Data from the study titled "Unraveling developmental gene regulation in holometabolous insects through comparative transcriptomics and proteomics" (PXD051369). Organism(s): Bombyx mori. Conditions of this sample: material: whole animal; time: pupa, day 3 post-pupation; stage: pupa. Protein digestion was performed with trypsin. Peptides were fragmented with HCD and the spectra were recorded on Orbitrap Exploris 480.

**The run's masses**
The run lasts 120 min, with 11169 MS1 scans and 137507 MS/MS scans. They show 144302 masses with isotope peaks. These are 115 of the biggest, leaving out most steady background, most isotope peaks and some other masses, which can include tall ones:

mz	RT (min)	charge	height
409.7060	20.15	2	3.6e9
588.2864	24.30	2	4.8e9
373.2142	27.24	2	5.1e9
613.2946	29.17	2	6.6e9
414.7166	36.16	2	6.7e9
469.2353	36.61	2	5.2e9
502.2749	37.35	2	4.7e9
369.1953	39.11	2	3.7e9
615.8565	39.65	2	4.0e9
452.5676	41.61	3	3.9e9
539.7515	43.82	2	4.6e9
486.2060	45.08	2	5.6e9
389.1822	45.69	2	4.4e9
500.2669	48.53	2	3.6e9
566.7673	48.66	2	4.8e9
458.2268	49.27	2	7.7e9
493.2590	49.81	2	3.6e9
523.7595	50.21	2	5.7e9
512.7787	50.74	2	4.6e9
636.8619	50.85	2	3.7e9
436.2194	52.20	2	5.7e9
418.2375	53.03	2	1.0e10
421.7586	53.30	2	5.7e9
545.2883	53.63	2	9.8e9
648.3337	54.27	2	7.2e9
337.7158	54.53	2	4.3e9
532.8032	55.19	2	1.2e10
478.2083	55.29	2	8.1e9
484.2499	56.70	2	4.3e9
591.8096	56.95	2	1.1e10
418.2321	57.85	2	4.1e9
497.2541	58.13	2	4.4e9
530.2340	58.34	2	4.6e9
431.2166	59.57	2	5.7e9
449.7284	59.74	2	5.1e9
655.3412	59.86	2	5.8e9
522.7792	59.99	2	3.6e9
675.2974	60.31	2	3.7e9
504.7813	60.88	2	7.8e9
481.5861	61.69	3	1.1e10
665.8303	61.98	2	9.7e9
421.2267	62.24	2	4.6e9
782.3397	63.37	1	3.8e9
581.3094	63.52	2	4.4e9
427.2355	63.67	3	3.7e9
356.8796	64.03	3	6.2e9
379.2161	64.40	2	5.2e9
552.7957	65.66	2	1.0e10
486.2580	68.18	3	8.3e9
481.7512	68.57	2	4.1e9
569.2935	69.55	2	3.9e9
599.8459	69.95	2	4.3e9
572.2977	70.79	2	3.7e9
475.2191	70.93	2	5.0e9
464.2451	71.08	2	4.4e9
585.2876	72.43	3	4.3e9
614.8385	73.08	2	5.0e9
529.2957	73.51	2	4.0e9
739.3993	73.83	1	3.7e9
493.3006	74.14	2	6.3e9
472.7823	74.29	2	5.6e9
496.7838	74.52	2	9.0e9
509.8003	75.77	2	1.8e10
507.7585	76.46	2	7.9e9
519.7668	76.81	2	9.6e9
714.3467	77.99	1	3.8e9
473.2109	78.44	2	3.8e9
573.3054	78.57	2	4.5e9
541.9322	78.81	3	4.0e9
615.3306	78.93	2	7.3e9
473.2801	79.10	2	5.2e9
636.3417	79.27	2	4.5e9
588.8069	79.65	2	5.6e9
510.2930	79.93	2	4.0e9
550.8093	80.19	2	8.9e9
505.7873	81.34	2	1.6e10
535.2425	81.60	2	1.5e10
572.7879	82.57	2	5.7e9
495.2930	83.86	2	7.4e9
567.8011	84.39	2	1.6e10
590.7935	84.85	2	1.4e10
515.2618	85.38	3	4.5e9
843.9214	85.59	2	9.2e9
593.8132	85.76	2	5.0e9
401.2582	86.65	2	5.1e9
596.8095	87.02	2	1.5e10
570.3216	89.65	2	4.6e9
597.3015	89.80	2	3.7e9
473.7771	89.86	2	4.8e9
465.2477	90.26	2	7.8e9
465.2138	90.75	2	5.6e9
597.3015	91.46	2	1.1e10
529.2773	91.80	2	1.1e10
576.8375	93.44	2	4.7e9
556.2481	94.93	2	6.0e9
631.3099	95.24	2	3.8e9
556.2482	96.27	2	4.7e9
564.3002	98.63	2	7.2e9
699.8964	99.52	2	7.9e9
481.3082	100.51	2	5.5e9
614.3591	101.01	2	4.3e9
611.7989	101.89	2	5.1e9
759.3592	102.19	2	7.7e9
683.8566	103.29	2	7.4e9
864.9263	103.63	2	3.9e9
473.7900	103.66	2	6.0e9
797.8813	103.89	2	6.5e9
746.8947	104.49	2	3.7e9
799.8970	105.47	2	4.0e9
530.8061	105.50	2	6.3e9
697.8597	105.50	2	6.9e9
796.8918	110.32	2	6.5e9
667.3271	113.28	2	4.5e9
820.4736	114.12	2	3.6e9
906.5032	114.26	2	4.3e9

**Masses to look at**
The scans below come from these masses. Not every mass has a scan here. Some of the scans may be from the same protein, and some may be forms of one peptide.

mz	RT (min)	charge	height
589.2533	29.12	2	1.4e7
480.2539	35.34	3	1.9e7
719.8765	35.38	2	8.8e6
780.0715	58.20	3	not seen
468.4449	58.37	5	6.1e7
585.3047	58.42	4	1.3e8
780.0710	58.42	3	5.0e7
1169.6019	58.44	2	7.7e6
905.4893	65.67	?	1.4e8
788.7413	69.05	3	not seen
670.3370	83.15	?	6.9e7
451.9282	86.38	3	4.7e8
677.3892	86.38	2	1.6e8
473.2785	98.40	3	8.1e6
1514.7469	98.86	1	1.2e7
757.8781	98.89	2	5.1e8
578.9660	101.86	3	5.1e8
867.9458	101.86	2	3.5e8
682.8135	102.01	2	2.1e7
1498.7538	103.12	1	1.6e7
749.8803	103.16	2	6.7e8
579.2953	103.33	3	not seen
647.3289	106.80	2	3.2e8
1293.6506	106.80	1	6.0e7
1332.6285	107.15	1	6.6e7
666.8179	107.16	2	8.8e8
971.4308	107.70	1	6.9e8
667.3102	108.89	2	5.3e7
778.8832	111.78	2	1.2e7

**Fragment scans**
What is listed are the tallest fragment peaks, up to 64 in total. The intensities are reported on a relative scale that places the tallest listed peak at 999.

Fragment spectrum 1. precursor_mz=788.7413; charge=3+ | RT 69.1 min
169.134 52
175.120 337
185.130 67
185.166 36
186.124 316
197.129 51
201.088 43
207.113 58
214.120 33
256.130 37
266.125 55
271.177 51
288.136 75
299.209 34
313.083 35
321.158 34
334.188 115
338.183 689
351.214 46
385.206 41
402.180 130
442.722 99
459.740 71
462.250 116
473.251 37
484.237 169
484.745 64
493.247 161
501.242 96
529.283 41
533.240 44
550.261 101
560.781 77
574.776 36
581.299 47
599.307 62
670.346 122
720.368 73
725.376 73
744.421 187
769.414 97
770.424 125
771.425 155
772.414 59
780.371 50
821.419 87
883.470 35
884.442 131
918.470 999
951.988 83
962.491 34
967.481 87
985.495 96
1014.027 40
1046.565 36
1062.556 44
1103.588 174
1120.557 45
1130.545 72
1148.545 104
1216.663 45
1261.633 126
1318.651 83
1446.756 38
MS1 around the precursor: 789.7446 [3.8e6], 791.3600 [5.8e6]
Peak assignments: y1 (175.120), y2 (338.183), y4 (550.261), y6 (720.368), y7 (821.419), y8 (918.470), y8 2+ (459.740), y9 (1046.565), y10 (1103.588), y11 (1216.663), y16 2+ (883.470), y17 2+ (951.988), b2 (197.129), b3 (334.188), b4 (462.250), b5 (599.307), b6 (670.346), b7 (769.414), b7 2+ (385.206), b8 (884.442), b8 2+ (442.722), b9 (985.495), b9 2+ (493.247), b10 (1148.545), b10 2+ (574.776), b11 (1261.633), b12 (1318.651), b13 (1446.756), b14 2+ (772.414), b19 2+ (1014.027), y2-NH3 (321.158), y4-NH3 (533.240), b5-H2O (581.299), b9-H2O (967.481), b9-H2O 2+ (484.237), b10-H2O (1130.545), a2 (169.134), a10 (1120.557), int. GK (186.124), int. PTG (256.130), int. HQ (266.125), int. LGK (299.209)
Proposed sequence: (+26)-VAHQHAVDTYLGKPTGLPDYR
Confidence: 0.90
From: Uncharacterized protein (A0A8R1WG29)

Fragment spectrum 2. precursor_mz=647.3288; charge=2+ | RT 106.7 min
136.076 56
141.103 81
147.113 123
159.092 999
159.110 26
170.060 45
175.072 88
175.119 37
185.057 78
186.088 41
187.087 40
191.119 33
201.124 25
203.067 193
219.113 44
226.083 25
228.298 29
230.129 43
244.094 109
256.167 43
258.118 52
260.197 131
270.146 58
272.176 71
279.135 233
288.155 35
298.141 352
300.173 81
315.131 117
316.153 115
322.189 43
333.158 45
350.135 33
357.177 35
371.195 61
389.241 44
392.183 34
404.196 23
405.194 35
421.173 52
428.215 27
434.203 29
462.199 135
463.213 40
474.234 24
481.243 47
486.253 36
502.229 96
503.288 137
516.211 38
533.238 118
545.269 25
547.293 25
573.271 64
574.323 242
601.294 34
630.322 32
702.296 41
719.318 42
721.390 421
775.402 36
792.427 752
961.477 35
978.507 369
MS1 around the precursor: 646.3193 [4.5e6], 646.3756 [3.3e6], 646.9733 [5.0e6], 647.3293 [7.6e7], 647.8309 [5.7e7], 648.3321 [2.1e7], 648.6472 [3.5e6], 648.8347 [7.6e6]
Peak assignments: y1 (147.113), y2 (260.197), y3 (389.241), y4 (503.288), y5 (574.323), y6 (721.390), y7 (792.427), y8 (978.507), b2 (203.067), b3 (316.153), b4 (502.229), b5 (573.271), y4-NH3 (486.253), y7-NH3 (775.402), y8-NH3 (961.477), y8-NH3 2+ (481.243), b2-H2O (185.057), b3-H2O (298.141), a2 (175.072), a3 (288.155), a4 (474.234), int. AN (186.088), int. AF-CO (191.119), int. SL (201.124), int. AF (219.113), int. NE-H2O (226.083), int. NE (244.094), int. LW-CO (272.176), int. LW (300.173), int. ANE (315.131), int. FAN (333.158), int. NEI (357.177), int. AFAN (404.196), int. WAF (405.194), int. ANEI (428.215), int. FANE (462.199), W immonium (159.092)
Proposed sequence: DSLWAFANEIK
Confidence: 0.99
From: Uncharacterized protein (A0A8R1WG29)

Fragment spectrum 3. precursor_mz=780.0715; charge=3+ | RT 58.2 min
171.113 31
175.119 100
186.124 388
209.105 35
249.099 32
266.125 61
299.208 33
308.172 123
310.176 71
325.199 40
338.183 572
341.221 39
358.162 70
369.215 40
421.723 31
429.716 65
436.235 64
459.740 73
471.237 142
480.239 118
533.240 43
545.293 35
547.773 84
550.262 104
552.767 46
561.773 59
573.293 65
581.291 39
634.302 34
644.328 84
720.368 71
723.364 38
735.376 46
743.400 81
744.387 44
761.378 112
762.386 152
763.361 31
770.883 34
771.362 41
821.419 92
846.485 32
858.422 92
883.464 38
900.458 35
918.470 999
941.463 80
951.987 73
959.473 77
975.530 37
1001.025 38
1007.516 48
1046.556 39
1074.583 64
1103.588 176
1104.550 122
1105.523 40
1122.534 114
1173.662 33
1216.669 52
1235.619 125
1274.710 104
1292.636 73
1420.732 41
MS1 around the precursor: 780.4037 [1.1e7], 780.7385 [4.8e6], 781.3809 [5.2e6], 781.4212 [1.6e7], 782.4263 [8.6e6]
Relative to scan 1, this peptide measures about 26.01 Da lighter. Recurring here: that scan's y7, y8, y8 2+, y9, y10, y11, y16 2+ and y17 2+. Shifted by that mass: scan 1's b2 to 171.113, b3 to 308.172, b4 to 436.235, b5 to 573.293, b6 to 644.328.
Peak assignments: y1 (175.119), y2 (338.183), y4 (550.262), y6 (720.368), y7 (821.419), y8 (918.470), y8 2+ (459.740), y9 (1046.556), y10 (1103.588), y11 (1216.669), y16 2+ (883.464), y17 2+ (951.987), b2 (171.113), b3 (308.172), b4 (436.235), b5 (573.293), b6 (644.328), b7 (743.400), b8 (858.422), b8 2+ (429.716), b9 (959.473), b9 2+ (480.239), b10 (1122.534), b10 2+ (561.773), b11 (1235.619), b12 (1292.636), b13 (1420.732), b19 2+ (1001.025), y4-NH3 (533.240), y8-H2O (900.458), y18-NH3 2+ (1007.516), b9-H2O (941.463), b9-H2O 2+ (471.237), b10-H2O 2+ (552.767), a5 (545.293), int. GK (186.124), int. AH (209.105), int. HQ (266.125), int. LGK (299.208), int. PTGL (369.215), int. PTGLPD (581.291)
Proposed sequence: VAHQHAVDTYLGKPTGLPDYR
Confidence: 0.99
From: Uncharacterized protein (A0A8R1WG29)

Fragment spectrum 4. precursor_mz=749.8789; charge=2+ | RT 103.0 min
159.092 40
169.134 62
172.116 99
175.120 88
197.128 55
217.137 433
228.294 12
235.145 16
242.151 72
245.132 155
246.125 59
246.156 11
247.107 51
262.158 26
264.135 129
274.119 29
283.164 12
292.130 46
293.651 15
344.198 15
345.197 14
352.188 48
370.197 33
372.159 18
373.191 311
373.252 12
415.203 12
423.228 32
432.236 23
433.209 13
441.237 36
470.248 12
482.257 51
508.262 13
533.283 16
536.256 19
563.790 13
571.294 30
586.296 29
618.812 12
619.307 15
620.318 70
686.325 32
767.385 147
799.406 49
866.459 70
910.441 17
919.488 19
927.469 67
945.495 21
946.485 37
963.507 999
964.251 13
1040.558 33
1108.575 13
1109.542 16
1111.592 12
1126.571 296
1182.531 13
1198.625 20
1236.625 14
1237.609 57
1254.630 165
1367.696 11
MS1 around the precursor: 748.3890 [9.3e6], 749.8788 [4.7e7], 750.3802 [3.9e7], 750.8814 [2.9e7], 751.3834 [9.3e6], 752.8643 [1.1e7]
Peak assignments: y1 (175.120), y2 (246.156), y3 (432.236), y4 (533.283), y5 (620.318), y6 (767.385), y7 (866.459), y8 (963.507), y8 2+ (482.257), y9 (1126.571), y9 2+ (563.790), y10 (1254.630), b2 (245.132), b3 (373.191), b4 (536.256), y8-H2O (945.495), y8-NH3 (946.485), y9-NH3 (1109.542), y10-H2O (1236.625), y10-NH3 (1237.609), y10-H2O 2+ (618.812), y10-NH3 2+ (619.307), a2 (217.137), a3 (345.197), a4 (508.262), int. PV-CO (169.134), int. PV (197.128), int. IQ (242.151), int. QY-CO (264.135), int. QY (292.130), int. PVF (344.198), W immonium (159.092)
Proposed sequence: MIQYPVFSTWAR
Confidence: 0.99
From: Uncharacterized protein (A0A8R1WG29)

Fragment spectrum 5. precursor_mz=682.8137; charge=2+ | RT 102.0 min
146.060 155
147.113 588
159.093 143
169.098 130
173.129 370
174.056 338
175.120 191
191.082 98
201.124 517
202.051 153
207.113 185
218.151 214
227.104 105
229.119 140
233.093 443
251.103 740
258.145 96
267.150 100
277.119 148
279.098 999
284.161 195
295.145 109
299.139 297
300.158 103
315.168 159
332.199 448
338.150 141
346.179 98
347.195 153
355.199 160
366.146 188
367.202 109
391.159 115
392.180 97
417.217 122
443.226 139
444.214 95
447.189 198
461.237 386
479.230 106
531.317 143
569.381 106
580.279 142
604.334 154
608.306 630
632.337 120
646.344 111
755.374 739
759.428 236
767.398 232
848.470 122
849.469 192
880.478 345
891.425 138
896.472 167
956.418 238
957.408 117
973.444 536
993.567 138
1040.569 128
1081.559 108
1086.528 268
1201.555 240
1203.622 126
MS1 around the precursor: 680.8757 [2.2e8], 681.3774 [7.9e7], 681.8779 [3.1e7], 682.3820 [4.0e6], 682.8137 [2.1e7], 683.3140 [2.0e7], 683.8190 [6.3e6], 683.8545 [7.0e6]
Peak assignments: y1 (147.113), y2 (218.151), y4 (461.237), y5 (608.306), y6 (755.374), y7 (973.444), y8 (1086.528), y9 (1201.555), b2 (279.098), b3 (392.180), y2-NH3 (201.124), y3-NH3 (315.168), y4-H2O (443.226), y4-NH3 (444.214), y7-NH3 (956.418), a2 (251.103), int. DI (229.119), int. FF-CO (267.150), int. FE (277.119), int. FF (295.145), int. W(diox)F-CO (338.150), int. W(diox)F (366.146), int. FEN (391.159), int. DIW(diox) (447.189), int. IW(diox)F (479.230), W immonium (159.093)
Proposed sequence: YDIW(diox)FFENAK
Confidence: 0.90
From: Uncharacterized protein (A0A8R1WG29)

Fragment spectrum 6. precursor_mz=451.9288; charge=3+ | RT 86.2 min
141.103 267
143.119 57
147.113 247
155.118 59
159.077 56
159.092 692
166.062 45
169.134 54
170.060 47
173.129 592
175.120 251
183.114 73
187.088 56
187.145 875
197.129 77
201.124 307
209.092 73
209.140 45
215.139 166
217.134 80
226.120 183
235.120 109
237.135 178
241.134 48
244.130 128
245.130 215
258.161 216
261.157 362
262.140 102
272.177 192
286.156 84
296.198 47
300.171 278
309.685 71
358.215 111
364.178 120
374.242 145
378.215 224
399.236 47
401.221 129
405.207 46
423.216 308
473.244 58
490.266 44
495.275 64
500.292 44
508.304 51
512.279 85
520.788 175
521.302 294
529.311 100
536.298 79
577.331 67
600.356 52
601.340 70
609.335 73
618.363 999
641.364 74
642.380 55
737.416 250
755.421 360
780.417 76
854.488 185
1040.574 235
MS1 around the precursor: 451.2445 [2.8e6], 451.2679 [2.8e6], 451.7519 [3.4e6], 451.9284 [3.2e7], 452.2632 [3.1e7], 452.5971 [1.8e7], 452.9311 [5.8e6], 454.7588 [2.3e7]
Peak assignments: y1 (147.113), y2 (261.157), y3 (374.242), y5 (618.363), y5 2+ (309.685), y6 (755.421), y6 2+ (378.215), y7 (854.488), y8 (1040.574), y8 2+ (520.788), y9 2+ (577.331), b2 (201.124), b4 (500.292), y2-NH3 (244.130), y5-NH3 (601.340), y8-NH3 2+ (512.279), b2-H2O (183.114), b3-H2O (296.198), a2 (173.129), int. TI-CO (187.145), int. TI-H2O (197.129), int. VH-CO (209.140), int. TI (215.139), int. PF-CO (217.134), int. HP (235.120), int. VH (237.135), int. PF (245.130), int. WV-CO (258.161), int. IW-CO (272.177), int. WV (286.156), int. IW (300.171), int. PFI (358.215), int. TIW (401.221), int. WVH (423.216), int. HPFI (495.275), int. IWVH (536.298), W immonium (159.092)
Proposed sequence: VTIWVHPFINK
Confidence: 0.99
From: Uncharacterized protein (A0A8R1WG29)

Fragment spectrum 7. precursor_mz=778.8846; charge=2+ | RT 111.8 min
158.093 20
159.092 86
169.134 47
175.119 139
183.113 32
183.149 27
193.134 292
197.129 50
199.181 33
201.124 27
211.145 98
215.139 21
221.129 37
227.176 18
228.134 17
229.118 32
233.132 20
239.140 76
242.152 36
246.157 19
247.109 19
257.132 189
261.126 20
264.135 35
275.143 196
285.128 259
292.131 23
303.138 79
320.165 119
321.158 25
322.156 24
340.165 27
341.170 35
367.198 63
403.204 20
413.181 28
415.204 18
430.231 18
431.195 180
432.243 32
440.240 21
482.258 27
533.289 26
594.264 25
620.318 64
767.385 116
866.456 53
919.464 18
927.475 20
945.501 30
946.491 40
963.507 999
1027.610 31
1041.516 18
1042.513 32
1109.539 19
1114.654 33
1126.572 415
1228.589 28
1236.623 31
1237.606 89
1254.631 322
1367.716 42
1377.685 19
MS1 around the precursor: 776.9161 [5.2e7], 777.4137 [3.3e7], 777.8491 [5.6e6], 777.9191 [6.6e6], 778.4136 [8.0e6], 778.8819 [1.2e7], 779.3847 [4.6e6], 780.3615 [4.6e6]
Against scan 4, this peptide measures about 58.01 Da heavier. Shared peaks include scan 4's y4, y5, y6, y7, y8, y8 2+, y9 and y10. Shifted by that mass: that scan's b2 to 303.138, b3 to 431.195, b4 to 594.264.
Peak assignments: y1 (175.119), y2 (246.157), y4 (533.289), y5 (620.318), y6 (767.385), y7 (866.456), y8 (963.507), y8 2+ (482.258), y9 (1126.572), y10 (1254.631), y11 (1367.716), b2 (303.138), b3 (431.195), b4 (594.264), y1-NH3 (158.093), y8-H2O (945.501), y8-NH3 (946.491), y9-NH3 (1109.539), y10-H2O (1236.623), y10-NH3 (1237.606), b2-CH4SO (239.140), b2-H2O (285.128), b3-CH4SO (367.198), a2 (275.143), a3 (403.204), int. PV-CO (169.134), int. PV (197.129), int. YP-CO (233.132), int. IQ (242.152), int. YP (261.126), int. QY-CO (264.135), int. QY (292.131), W immonium (159.092)
Proposed sequence: (ac)-M(ox)IQYPVFSTWAR
Confidence: 0.90
From: Uncharacterized protein (A0A8R1WG29)

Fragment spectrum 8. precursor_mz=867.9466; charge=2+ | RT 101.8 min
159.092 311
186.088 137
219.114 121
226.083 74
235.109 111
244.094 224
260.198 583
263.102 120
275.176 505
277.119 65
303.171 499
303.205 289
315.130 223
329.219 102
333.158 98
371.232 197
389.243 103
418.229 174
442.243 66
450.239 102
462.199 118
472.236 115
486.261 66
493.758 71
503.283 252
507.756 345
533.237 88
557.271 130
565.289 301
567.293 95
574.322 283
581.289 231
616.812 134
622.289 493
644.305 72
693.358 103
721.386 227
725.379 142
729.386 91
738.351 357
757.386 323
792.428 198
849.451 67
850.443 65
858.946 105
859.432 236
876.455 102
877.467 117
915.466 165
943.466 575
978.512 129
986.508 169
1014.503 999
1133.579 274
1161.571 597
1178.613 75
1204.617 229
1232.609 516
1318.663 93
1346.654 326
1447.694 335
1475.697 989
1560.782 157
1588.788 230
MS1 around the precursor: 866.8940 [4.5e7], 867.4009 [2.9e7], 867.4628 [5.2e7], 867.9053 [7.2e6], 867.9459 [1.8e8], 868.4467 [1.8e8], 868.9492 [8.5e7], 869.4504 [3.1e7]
Against scan 2, this peptide measures about 441.24 Da heavier. The peaks in common include that scan's y2, y3, y4, y5, y6, y7 and y8. Shifted by that mass: scan 2's b2 to 644.305 (b6 here), b3 to 757.386 (b7 here), b4 to 943.466 (b8 here), b5 to 1014.503 (b9 here).
Peak assignments: y2 (260.198), y3 (389.243), y4 (503.283), y5 (574.322), y6 (721.386), y7 (792.428), y8 (978.512), y10 (1178.613), y12 2+ (725.379), b4 (442.243), b5 (557.271), b6 (644.305), b7 (757.386), b8 (943.466), b8 2+ (472.236), b9 (1014.503), b9 2+ (507.756), b10 (1161.571), b10 2+ (581.289), b11 (1232.609), b11 2+ (616.812), b12 (1346.654), b13 (1475.697), b13 2+ (738.351), b14 (1588.788), y3-H2O (371.232), y4-NH3 (486.261), a7 (729.386), a8 (915.466), a9 (986.508), a10 (1133.579), a11 (1204.617), a12 (1318.663), a13 (1447.694), a14 (1560.782), prec-H2O 2+ (858.946), prec-NH3 2+ (859.432), int. AN (186.088), int. AF (219.114), int. NE-H2O (226.083), int. NE (244.094), int. ANE (315.130), int. FAN (333.158), int. FANE (462.199), W immonium (159.092)
Proposed sequence: GIDRDSLWAFANEIK
Confidence: 0.99
From: Uncharacterized protein (A0A8R1WG29)

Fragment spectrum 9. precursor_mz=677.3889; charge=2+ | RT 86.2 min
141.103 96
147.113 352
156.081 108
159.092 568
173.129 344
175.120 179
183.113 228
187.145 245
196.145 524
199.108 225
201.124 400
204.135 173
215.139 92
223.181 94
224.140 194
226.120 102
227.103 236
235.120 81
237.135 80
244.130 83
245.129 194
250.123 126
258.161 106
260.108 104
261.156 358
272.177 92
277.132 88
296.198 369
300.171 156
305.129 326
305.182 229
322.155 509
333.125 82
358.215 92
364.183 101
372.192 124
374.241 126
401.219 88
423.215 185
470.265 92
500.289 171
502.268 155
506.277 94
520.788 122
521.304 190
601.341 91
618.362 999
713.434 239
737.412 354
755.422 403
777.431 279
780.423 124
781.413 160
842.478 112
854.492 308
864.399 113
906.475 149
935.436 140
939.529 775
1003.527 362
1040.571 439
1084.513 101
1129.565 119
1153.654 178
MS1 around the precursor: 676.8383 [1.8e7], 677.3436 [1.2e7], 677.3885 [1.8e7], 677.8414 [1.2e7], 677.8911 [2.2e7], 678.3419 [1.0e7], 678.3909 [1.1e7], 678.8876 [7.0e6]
Same neutral mass as scan 6, in a different charge state and at about the same time. The peaks in common include scan 6's y1, y2, y3, y5, y6, y7, y8 and y8 2+.
Peak assignments: y1 (147.113), y2 (261.156), y3 (374.241), y4 (521.304), y5 (618.362), y6 (755.422), y7 (854.492), y8 (1040.571), y8 2+ (520.788), y9 (1153.654), b2 (201.124), b4 (500.289), y2-NH3 (244.130), y5-NH3 (601.341), b2-H2O (183.113), b3-H2O (296.198), a2 (173.129), int. TI-CO (187.145), int. TI (215.139), int. HP (235.120), int. VH (237.135), int. PF (245.129), int. IW-CO (272.177), int. IW (300.171), int. PFI (358.215), int. TIW (401.219), int. WVH (423.215), W immonium (159.092)
Proposed sequence: VTIWVHPFINK
Confidence: 0.99
From: Uncharacterized protein (A0A8R1WG29)

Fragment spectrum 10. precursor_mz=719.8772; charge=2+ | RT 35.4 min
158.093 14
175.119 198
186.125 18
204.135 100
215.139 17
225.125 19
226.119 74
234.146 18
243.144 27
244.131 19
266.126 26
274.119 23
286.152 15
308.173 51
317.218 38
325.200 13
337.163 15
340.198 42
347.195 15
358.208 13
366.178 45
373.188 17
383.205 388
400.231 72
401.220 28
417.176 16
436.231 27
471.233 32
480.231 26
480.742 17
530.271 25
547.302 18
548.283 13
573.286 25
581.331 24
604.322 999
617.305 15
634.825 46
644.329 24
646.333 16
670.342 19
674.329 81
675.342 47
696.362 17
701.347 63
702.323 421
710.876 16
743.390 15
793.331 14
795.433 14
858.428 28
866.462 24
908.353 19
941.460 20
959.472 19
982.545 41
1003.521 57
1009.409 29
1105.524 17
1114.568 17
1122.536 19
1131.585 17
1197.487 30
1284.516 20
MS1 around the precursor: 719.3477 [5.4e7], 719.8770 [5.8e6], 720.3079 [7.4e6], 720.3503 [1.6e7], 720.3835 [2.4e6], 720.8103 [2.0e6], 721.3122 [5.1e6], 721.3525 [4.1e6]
Relative to scan 3, this peptide measures about 899.45 Da lighter. Recurring here: that scan's b3, b4, b5, b6, b7, b8, b9 and b10. Moved by the same mass: scan 3's y10 to 204.135 (y2 here), y11 to 317.218 (y3 here).
Peak assignments: y2 (204.135), y3 (317.218), y5 (581.331), y6 (696.362), y7 (795.433), y8 (866.462), y9 (1003.521), y10 (1131.585), y11 2+ (634.825), y12 2+ (670.342), b3 (308.173), b4 (436.231), b5 (573.286), b6 (644.329), b7 (743.390), b8 (858.428), b9 (959.472), b10 (1122.536), y2-H2O (186.125), y10-NH3 (1114.568), b9-H2O (941.460), b9-H2O 2+ (471.233), b10-NH3 (1105.524), prec-H2O 2+ (710.876)
Proposed sequence: VAHQHAVDTYLGK
Confidence: 0.99
From: Uncharacterized protein (A0A8R1WG29)

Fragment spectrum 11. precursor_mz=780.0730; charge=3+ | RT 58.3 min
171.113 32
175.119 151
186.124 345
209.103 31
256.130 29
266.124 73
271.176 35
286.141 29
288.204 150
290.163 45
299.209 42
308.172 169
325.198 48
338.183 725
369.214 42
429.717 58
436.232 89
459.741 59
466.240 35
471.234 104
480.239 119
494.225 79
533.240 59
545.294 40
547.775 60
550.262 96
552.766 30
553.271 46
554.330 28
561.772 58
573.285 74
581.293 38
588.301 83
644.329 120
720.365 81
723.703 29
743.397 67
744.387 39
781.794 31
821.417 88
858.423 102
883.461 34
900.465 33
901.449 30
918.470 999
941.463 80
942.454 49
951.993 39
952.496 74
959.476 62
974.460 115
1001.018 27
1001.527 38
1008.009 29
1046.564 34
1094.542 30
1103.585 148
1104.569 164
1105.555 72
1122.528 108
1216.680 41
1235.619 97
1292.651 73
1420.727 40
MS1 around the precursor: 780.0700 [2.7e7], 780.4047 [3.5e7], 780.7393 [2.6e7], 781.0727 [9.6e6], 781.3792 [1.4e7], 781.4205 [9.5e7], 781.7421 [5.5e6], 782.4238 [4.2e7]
Same precursor as scan 3 and at about the same time. Shared peaks include scan 3's y7, y8, y8 2+, y9, y10, y11, y16 2+ and y17 2+.
Peak assignments: y1 (175.119), y2 (338.183), y4 (550.262), y6 (720.365), y7 (821.417), y8 (918.470), y8 2+ (459.741), y9 (1046.564), y10 (1103.585), y11 (1216.680), y16 2+ (883.461), y17 2+ (951.993), b2 (171.113), b3 (308.172), b4 (436.232), b5 (573.285), b6 (644.329), b7 (743.397), b8 (858.423), b8 2+ (429.717), b9 (959.476), b9 2+ (480.239), b10 (1122.528), b10 2+ (561.772), b11 (1235.619), b12 (1292.651), b13 (1420.727), b19 2+ (1001.018), y4-NH3 (533.240), y8-H2O (900.465), y8-NH3 (901.449), b3-H2O (290.163), b9-H2O (941.463), b9-NH3 (942.454), b9-H2O 2+ (471.234), b10-H2O 2+ (552.766), a5 (545.294), a10 (1094.542), int. GK (186.124), int. AH (209.103), int. PTG (256.130), int. HQ (266.124), int. AVD (286.141), int. LGK (299.209), int. PTGL (369.214), int. PTGLPD (581.293), y17 2+ M+1 (952.496), b19 2+ M+1 (1001.527)
Proposed sequence: VAHQHAVDTYLGKPTGLPDYR
Confidence: 0.99
From: Uncharacterized protein (A0A8R1WG29)

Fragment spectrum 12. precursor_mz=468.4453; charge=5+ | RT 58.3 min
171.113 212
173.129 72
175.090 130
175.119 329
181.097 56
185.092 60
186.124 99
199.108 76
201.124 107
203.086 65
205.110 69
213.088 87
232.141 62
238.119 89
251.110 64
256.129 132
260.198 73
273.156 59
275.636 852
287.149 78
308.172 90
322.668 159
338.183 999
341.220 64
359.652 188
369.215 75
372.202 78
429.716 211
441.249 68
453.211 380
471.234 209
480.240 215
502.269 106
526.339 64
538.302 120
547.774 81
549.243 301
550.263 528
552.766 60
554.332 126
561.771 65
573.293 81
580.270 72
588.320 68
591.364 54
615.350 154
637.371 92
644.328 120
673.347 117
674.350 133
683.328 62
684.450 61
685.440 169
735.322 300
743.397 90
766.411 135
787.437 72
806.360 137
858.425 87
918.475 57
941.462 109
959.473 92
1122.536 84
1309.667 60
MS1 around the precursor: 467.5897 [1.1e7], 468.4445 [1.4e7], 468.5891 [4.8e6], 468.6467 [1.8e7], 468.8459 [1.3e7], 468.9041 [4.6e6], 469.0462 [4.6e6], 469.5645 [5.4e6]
Same neutral mass as scan 3, at another charge and at about the same time. Recurring here: scan 3's b9, b9 2+, b10, b10 2+, y1, y2, y4 and y8.
Peak assignments: y1 (175.119), y2 (338.183), y3 (453.211), y4 (550.263), y4 2+ (275.636), y8 (918.475), b2 (171.113), b3 (308.172), b5 (573.293), b5 2+ (287.149), b6 (644.328), b6 2+ (322.668), b7 (743.397), b7 2+ (372.202), b8 (858.425), b8 2+ (429.716), b9 (959.473), b9 2+ (480.240), b10 (1122.536), b10 2+ (561.771), b9-H2O (941.462), b9-H2O 2+ (471.234), b10-H2O 2+ (552.766), int. PT-H2O (181.097), int. PD-CO (185.092), int. GK (186.124), int. PT (199.108), int. PD (213.088), int. PTG-H2O (238.119), int. PTG (256.129), int. PTGL (369.215)
Proposed sequence: VAHQHAVDTYLGKPTGLPDYR
Confidence: 0.99
From: Uncharacterized protein (A0A8R1WG29)

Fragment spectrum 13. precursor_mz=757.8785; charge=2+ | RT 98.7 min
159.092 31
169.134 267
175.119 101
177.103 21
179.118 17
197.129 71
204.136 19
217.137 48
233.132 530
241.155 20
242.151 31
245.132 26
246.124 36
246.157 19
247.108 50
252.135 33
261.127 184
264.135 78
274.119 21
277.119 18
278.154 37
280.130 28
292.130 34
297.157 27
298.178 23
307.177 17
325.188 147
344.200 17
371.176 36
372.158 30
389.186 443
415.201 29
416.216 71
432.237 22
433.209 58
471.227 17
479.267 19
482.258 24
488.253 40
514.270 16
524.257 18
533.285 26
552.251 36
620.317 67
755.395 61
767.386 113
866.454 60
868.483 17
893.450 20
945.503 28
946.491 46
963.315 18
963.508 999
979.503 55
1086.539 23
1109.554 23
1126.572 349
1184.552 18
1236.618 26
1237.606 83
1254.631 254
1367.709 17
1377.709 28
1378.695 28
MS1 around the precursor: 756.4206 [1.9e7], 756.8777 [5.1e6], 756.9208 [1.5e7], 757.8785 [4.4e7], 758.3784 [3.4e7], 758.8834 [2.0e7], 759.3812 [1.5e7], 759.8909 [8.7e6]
Relative to scan 4, the neutral mass is about 16.00 Da heavier. Shared peaks include scan 4's y4, y5, y6, y7, y8, y8 2+, y9 and y10. Moved by the same mass: scan 4's b2 to 261.127, b3 to 389.186, b4 to 552.251.
Peak assignments: y1 (175.119), y2 (246.157), y3 (432.237), y4 (533.285), y5 (620.317), y6 (767.386), y7 (866.454), y8 (963.508), y8 2+ (482.258), y9 (1126.572), y10 (1254.631), y11 (1367.709), b2 (261.127), b3 (389.186), b4 (552.251), y8-H2O (945.503), y9-NH3 (1109.554), y10-H2O (1236.618), y10-NH3 (1237.606), b2-CH4SO (197.129), b3-CH4SO (325.188), b3-H2O (371.176), b3-NH3 (372.158), b4-CH4SO (488.253), a2 (233.132), a4 (524.257), int. IQ (242.151), int. QY-CO (264.135), int. QY (292.130), int. PVF (344.200), W immonium (159.092)
Proposed sequence: M(ox)IQYPVFSTWAR
Confidence: 0.99
From: Uncharacterized protein (A0A8R1WG29)

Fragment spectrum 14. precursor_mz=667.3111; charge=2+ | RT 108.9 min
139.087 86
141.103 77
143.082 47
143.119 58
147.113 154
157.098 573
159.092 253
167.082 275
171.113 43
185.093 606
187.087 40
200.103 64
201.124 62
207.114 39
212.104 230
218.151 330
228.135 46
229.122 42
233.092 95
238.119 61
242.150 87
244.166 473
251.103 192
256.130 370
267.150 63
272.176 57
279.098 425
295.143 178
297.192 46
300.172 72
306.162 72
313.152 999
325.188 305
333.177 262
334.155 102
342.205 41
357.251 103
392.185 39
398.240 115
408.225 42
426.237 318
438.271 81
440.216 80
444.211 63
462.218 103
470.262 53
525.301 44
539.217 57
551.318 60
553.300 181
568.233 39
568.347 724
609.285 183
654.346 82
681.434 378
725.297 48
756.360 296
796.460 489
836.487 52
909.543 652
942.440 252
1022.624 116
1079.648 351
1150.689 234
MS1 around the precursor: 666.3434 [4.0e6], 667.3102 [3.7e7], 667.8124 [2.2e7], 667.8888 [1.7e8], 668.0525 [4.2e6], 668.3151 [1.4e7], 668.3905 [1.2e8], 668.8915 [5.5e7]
Against scan 5, this peptide measures about 31.01 Da lighter. Recurring here: that scan's b2, b3, y1 and y2. Shifted by that mass: that scan's y7 to 942.440.
Peak assignments: y1 (147.113), y2 (218.151), y3 (333.177), y4 (462.218), y5 (609.285), y6 (756.360), y7 (942.440), b2 (279.098), b3 (392.185), y2-NH3 (201.124), y4-H2O (444.211), a2 (251.103), int. FFEN(deam) (539.217), W immonium (159.092)
Proposed sequence: YDIWFFEN(deam)AK
Confidence: 0.99
From: Uncharacterized protein (A0A8R1WG29)

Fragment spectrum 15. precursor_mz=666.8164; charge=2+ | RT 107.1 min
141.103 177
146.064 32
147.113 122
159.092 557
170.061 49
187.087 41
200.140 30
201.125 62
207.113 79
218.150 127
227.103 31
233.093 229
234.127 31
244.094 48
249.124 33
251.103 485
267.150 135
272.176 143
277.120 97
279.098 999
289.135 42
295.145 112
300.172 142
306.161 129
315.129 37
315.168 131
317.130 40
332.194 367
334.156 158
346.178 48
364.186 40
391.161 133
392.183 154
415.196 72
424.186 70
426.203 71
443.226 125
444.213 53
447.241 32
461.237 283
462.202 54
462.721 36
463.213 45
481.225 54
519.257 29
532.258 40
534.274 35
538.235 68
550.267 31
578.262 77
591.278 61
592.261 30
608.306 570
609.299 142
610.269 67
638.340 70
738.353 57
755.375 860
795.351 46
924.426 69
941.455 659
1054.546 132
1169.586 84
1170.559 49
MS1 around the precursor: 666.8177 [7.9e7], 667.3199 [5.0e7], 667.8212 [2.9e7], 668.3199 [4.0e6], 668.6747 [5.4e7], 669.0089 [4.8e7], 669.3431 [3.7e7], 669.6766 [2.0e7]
Relative to scan 14, the neutral mass is about 0.99 Da lighter. Recurring here: scan 14's b2, b3, y1 and y2. Moved by the same mass: scan 14's y3 to 332.194, y4 to 461.237, y5 to 608.306, y6 to 755.375, y7 to 941.455.
Peak assignments: y1 (147.113), y2 (218.150), y3 (332.194), y4 (461.237), y5 (608.306), y6 (755.375), y7 (941.455), y8 (1054.546), b2 (279.098), b3 (392.183), b4 (578.262), y2-H2O (200.140), y2-NH3 (201.125), y3-NH3 (315.168), y4-H2O (443.226), y4-NH3 (444.213), y5-NH3 (591.278), y6-NH3 (738.353), y7-NH3 (924.426), y7-NH3 2+ (462.721), y8-NH3 2+ (519.257), a2 (251.103), a3 (364.186), a4 (550.267), int. EN (244.094), int. FE-CO (249.124), int. FF-CO (267.150), int. IW-CO (272.176), int. FE (277.120), int. FF (295.145), int. IW (300.172), int. WF-CO (306.161), int. ENA (315.129), int. WF (334.156), int. FEN (391.161), int. DIW (415.196), int. FFE (424.186), int. IWF (447.241), int. FENA (462.202), int. WFF (481.225), int. FFEN (538.235), int. WFFE (610.269), W immonium (159.092)
Proposed sequence: YDIWFFENAK
Confidence: 0.99
From: Uncharacterized protein (A0A8R1WG29)

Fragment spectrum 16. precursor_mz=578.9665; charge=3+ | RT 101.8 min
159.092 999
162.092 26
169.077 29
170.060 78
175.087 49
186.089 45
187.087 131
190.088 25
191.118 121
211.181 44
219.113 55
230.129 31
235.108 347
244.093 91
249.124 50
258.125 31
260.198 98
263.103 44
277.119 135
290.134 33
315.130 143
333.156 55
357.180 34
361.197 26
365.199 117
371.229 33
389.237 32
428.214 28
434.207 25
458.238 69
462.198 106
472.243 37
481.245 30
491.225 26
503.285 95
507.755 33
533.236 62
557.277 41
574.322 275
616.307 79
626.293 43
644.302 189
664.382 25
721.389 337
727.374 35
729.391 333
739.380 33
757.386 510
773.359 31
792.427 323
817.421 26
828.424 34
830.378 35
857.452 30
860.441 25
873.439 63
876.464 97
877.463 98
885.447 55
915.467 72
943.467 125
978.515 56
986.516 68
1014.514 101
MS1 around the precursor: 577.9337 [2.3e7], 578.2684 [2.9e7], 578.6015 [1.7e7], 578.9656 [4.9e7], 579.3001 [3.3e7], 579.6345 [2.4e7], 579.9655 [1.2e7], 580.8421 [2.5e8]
The same neutral mass as scan 8, at another charge and at about the same time. The peaks in common include that scan's b9 2+, y2, y3, y4, y5, y6, y7 and y8.
Peak assignments: y2 (260.198), y3 (389.237), y4 (503.285), y5 (574.322), y6 (721.389), y6 2+ (361.197), y7 (792.427), y8 (978.515), b6 (644.302), b7 (757.386), b8 (943.467), b9 (1014.514), b9 2+ (507.755), y3-H2O (371.229), y8-NH3 2+ (481.245), b6-H2O (626.293), b7-H2O (739.380), a6 (616.307), a7 (729.391), a8 (915.467), int. AN (186.089), int. AF-CO (191.118), int. AF (219.113), int. WA-CO (230.129), int. NE (244.093), int. WA (258.125), int. ANE (315.130), int. FAN (333.156), int. NEI (357.180), int. ANEI (428.214), int. SLWA (458.238), int. FANE (462.198), W immonium (159.092)
Proposed sequence: GIDRDSLWAFANEIK
Confidence: 0.99
From: Uncharacterized protein (A0A8R1WG29)

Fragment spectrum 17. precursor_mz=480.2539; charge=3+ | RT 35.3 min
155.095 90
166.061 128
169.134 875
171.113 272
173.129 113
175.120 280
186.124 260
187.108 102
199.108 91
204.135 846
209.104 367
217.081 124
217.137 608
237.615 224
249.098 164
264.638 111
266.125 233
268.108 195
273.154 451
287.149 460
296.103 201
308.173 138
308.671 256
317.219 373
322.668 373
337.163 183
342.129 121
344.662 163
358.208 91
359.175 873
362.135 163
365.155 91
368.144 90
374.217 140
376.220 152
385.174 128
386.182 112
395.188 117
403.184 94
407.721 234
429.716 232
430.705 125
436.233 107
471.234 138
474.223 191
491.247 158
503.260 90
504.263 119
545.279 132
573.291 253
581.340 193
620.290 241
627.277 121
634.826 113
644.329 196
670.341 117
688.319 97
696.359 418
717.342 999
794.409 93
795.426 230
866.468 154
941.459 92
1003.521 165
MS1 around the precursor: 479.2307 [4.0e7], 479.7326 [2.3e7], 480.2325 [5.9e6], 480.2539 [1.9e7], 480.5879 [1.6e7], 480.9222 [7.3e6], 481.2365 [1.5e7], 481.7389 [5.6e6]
Same neutral mass as scan 10, at another charge and at about the same time. The peaks in common include scan 10's y2, y3, y6, y7, y8, y9, y11 2+ and y12 2+.
Peak assignments: y2 (204.135), y3 (317.219), y6 (696.359), y7 (795.426), y8 (866.468), y9 (1003.521), y11 2+ (634.826), y12 2+ (670.341), b2 (171.113), b3 (308.173), b4 (436.233), b5 (573.291), b5 2+ (287.149), b6 (644.329), b6 2+ (322.668), b8 2+ (429.716), y2-H2O (186.124), y2-NH3 (187.108), b9-H2O (941.459), b9-H2O 2+ (471.234), int. AHQ (337.163), int. HQH (403.184), int. AHQH (474.223)
Proposed sequence: VAHQHAVDTYLGK
Confidence: 0.99
From: Uncharacterized protein (A0A8R1WG29)

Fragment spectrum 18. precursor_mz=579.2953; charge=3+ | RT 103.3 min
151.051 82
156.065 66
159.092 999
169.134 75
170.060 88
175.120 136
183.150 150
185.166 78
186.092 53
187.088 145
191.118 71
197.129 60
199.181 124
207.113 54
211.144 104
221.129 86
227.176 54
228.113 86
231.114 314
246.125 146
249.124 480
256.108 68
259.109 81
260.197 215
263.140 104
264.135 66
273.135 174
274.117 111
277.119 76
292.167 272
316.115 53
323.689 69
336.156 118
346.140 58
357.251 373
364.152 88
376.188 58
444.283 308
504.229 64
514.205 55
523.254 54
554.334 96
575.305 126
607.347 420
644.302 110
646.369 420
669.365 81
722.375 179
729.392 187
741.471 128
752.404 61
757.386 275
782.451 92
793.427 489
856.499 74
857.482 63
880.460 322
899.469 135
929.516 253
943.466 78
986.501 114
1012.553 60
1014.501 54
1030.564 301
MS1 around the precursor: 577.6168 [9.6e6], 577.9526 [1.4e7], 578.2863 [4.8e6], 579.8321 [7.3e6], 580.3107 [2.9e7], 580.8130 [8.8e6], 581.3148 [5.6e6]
Compared with scan 8, the neutral mass is about 0.99 Da heavier. Shared peaks include scan 8's b6, b7, b8, b9 and y2. Moved by the same mass: that scan's y5 to 575.305, y6 to 722.375.
Peak assignments: y2 (260.197), y5 (575.305), y6 (722.375), b6 (644.302), b7 (757.386), b8 (943.466), b9 (1014.501), a7 (729.392), a9 (986.501), int. AN(deam)E (316.115), W immonium (159.092)
Proposed sequence: GIDRDSLWAFAN(deam)EIK
Confidence: 0.60
From: Uncharacterized protein (A0A8R1WG29), if the peptide is right

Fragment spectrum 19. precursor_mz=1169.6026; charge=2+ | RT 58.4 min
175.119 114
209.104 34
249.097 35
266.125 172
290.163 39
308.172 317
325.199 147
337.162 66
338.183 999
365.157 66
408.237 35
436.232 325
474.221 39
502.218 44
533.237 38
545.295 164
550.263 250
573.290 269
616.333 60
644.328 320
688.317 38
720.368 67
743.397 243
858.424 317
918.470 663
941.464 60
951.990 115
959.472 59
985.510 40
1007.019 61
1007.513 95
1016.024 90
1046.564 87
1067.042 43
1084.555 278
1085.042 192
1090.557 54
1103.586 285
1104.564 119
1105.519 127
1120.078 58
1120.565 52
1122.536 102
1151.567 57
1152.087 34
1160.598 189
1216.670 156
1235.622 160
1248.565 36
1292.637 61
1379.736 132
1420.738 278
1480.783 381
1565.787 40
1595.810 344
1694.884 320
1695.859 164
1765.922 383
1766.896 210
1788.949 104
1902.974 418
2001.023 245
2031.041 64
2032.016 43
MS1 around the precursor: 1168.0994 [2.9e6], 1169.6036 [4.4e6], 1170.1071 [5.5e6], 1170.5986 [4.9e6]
Same neutral mass as scan 12, in a different charge state and at about the same time. Shared peaks include scan 12's b7, b8, b9, b10, y1, y2, y4 and y8.
Peak assignments: y1 (175.119), y2 (338.183), y4 (550.263), y6 (720.368), y8 (918.470), y9 (1046.564), y10 (1103.586), y11 (1216.670), y12 (1379.736), y13 (1480.783), y14 (1595.810), y15 (1694.884), y16 (1765.922), y17 (1902.974), y17 2+ (951.990), y18 (2031.041), y18 2+ (1016.024), y19 2+ (1084.555), y20 2+ (1120.078), b3 (308.172), b4 (436.232), b5 (573.290), b6 (644.328), b7 (743.397), b8 (858.424), b9 (959.472), b10 (1122.536), b11 (1235.622), b12 (1292.637), b13 (1420.738), b17 (1788.949), b19 (2001.023), y4-NH3 (533.237), y18-H2O 2+ (1007.019), y18-NH3 2+ (1007.513), b3-H2O (290.163), b9-H2O (941.464), b10-NH3 (1105.519), a4 (408.237), a5 (545.295), a6 (616.333), prec-H2O 2+ (1160.598), int. AH (209.104), int. HQ (266.125), int. AHQ (337.162), int. AHQH (474.221)
Proposed sequence: VAHQHAVDTYLGKPTGLPDYR
Confidence: 0.99
From: Uncharacterized protein (A0A8R1WG29)

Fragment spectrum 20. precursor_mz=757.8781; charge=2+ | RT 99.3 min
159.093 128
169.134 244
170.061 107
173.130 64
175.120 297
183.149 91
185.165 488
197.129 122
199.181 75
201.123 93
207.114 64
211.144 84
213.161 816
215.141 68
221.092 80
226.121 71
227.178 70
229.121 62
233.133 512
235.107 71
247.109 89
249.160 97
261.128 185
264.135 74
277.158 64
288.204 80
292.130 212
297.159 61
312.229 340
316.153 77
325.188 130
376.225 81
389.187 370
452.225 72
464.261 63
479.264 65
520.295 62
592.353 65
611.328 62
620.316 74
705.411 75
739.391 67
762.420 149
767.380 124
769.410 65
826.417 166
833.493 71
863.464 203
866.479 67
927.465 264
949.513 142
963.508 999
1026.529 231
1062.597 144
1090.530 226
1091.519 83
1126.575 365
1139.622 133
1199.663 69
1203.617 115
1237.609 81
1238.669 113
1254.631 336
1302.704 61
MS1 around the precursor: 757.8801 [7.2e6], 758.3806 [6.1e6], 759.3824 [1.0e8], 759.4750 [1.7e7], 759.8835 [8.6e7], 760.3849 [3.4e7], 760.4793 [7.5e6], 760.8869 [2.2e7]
Same precursor as scan 13. Recurring here: scan 13's b2, b3, y1, y5, y6, y8, y9 and y10.
Peak assignments: y1 (175.120), y5 (620.316), y6 (767.380), y8 (963.508), y9 (1126.575), y10 (1254.631), b2 (261.128), b3 (389.187), y10-NH3 (1237.609), b2-CH4SO (197.129), b3-CH4SO (325.188), a2 (233.133), W immonium (159.093)
Proposed sequence: M(ox)IQYPVFSTWAR
Confidence: 0.99
From: Uncharacterized protein (A0A8R1WG29)

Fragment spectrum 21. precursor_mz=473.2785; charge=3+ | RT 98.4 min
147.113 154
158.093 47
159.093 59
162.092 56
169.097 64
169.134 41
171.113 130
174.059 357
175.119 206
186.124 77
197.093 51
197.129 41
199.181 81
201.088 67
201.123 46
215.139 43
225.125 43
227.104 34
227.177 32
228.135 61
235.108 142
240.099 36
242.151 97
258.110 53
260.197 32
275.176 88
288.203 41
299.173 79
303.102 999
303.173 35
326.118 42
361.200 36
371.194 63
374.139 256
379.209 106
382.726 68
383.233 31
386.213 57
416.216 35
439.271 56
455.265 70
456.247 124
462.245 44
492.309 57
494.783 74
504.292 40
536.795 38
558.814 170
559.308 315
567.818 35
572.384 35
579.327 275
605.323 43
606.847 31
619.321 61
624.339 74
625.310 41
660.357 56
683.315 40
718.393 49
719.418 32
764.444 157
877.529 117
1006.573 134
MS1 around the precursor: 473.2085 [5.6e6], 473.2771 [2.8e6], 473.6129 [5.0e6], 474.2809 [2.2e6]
Peak assignments: y1 (175.119), y3 (379.209), y5 (579.327), y6 (764.444), y6 2+ (382.726), y7 (877.529), y7 2+ (439.271), y8 (1006.573), y9 2+ (567.818), b2 (171.113), y1-NH3 (158.093), y3-H2O (361.200), y8-H2O 2+ (494.783), y9-H2O 2+ (558.814), y9-NH3 2+ (559.308), int. IQE (371.194)
Proposed sequence: GLIQEIK(cam)SLGFR
Confidence: 0.90
From: Uncharacterized protein (A0A8R1WG29)

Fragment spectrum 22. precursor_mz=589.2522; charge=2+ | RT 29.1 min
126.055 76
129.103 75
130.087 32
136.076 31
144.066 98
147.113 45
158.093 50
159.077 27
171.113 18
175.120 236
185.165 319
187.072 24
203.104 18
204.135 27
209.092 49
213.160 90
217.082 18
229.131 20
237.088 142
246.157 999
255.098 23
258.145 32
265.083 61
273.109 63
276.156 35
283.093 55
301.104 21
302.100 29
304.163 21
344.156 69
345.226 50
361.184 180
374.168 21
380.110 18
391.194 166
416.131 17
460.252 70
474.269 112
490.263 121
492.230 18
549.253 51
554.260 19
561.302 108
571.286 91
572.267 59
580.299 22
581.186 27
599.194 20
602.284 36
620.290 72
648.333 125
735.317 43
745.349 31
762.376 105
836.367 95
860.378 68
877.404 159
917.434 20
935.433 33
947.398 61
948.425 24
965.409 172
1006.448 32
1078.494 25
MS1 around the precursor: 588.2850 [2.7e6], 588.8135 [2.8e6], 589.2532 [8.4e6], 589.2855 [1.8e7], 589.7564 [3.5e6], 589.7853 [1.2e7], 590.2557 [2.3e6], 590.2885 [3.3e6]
Peak assignments: y1 (175.120), y2 (304.163), y3 (391.194), y4 (490.263), y5 (561.302), y6 (648.333), y7 (762.376), y8 (877.404), y9 (1006.448), b2 (301.104), b3 (416.131), y1-NH3 (158.093), y3-NH3 (374.168), y7-NH3 (745.349), y8-NH3 (860.378), b2-H2O (283.093), b5-H2O (599.194), a1 (144.066), a2 (273.109), int. SAV (258.145)
Proposed sequence: (ac)-EEDNSAVSER
Confidence: 0.90
From: Uncharacterized protein (A0A8R1WG29)

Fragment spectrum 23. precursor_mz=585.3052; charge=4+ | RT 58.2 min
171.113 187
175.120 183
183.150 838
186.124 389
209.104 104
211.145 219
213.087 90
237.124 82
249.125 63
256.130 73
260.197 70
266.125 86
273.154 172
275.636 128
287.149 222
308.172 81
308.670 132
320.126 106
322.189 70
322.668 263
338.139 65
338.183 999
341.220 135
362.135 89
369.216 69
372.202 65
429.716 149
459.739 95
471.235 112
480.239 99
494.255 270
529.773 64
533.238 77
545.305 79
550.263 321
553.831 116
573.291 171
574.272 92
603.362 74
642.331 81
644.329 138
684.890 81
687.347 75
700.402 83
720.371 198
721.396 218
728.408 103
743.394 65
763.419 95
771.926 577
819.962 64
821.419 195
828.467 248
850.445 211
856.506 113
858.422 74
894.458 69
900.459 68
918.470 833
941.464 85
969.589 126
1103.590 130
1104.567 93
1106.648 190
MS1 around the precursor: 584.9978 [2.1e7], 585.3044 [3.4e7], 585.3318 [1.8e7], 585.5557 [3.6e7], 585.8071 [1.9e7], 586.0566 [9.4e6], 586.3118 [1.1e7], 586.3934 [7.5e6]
The same neutral mass as scan 3, in a different charge state and at about the same time. The peaks in common include scan 3's y1, y2, y4, y6, y7, y8, y8 2+ and y10.
Peak assignments: y1 (175.120), y2 (338.183), y4 (550.263), y4 2+ (275.636), y6 (720.371), y7 (821.419), y8 (918.470), y8 2+ (459.739), y10 (1103.590), b2 (171.113), b3 (308.172), b5 (573.291), b5 2+ (287.149), b6 (644.329), b6 2+ (322.668), b7 (743.394), b7 2+ (372.202), b8 (858.422), b8 2+ (429.716), b9 2+ (480.239), y4-NH3 (533.238), y8-H2O (900.459), b9-H2O (941.464), b9-H2O 2+ (471.235), int. LP-CO (183.150), int. GK (186.124), int. AH (209.104), int. LP (211.145), int. PD (213.087), int. PTG (256.130), int. HQ (266.125), int. PTGL (369.216)
Proposed sequence: VAHQHAVDTYLGKPTGLPDYR
Confidence: 0.99
From: Uncharacterized protein (A0A8R1WG29)

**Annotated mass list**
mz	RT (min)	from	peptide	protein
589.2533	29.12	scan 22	(ac)-EEDNSAVSER	Uncharacterized protein (A0A8R1WG29)
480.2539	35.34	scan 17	VAHQHAVDTYLGK	Uncharacterized protein (A0A8R1WG29)
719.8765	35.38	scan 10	VAHQHAVDTYLGK	Uncharacterized protein (A0A8R1WG29)
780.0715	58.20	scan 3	VAHQHAVDTYLGKPTGLPDYR	Uncharacterized protein (A0A8R1WG29)
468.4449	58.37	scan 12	VAHQHAVDTYLGKPTGLPDYR	Uncharacterized protein (A0A8R1WG29)
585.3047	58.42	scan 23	VAHQHAVDTYLGKPTGLPDYR	Uncharacterized protein (A0A8R1WG29)
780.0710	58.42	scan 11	VAHQHAVDTYLGKPTGLPDYR	Uncharacterized protein (A0A8R1WG29)
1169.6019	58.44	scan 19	VAHQHAVDTYLGKPTGLPDYR	Uncharacterized protein (A0A8R1WG29)
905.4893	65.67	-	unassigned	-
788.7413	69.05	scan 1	(+26)-VAHQHAVDTYLGKPTGLPDYR	Uncharacterized protein (A0A8R1WG29)
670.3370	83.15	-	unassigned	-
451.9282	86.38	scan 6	VTIWVHPFINK	Uncharacterized protein (A0A8R1WG29)
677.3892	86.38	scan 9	VTIWVHPFINK	Uncharacterized protein (A0A8R1WG29)
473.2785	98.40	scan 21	GLIQEIK(cam)SLGFR	Uncharacterized protein (A0A8R1WG29)
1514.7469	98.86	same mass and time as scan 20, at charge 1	M(ox)IQYPVFSTWAR	Uncharacterized protein (A0A8R1WG29)
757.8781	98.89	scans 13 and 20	M(ox)IQYPVFSTWAR	Uncharacterized protein (A0A8R1WG29)
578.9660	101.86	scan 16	GIDRDSLWAFANEIK	Uncharacterized protein (A0A8R1WG29)
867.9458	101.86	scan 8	GIDRDSLWAFANEIK	Uncharacterized protein (A0A8R1WG29)
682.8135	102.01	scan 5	YDIW(diox)FFENAK	Uncharacterized protein (A0A8R1WG29)
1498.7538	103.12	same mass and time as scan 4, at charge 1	MIQYPVFSTWAR	Uncharacterized protein (A0A8R1WG29)
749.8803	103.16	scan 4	MIQYPVFSTWAR	Uncharacterized protein (A0A8R1WG29)
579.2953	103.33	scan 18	GIDRDSLWAFAN(deam)EIK (uncertain)	Uncharacterized protein (A0A8R1WG29), if the peptide is right
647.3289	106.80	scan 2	DSLWAFANEIK	Uncharacterized protein (A0A8R1WG29)
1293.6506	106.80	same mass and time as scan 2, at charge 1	DSLWAFANEIK	Uncharacterized protein (A0A8R1WG29)
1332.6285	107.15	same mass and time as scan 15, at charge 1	YDIWFFENAK	Uncharacterized protein (A0A8R1WG29)
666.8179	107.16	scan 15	YDIWFFENAK	Uncharacterized protein (A0A8R1WG29)
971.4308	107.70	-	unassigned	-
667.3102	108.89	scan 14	YDIWFFEN(deam)AK	Uncharacterized protein (A0A8R1WG29)
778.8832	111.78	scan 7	(ac)-M(ox)IQYPVFSTWAR	Uncharacterized protein (A0A8R1WG29)

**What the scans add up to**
- Scans 1, 2, 3, 4, 5, 6, 7, 8, 9, 10, 11, 12, 13, 14, 15, 16, 17, 19, 20, 21, 22 and 23: 9 peptides of Uncharacterized protein (A0A8R1WG29). These scans cover residues 130-139, 190-232, 236-250 and 284-306 of its 619 residues. Scan 18 may belong here too.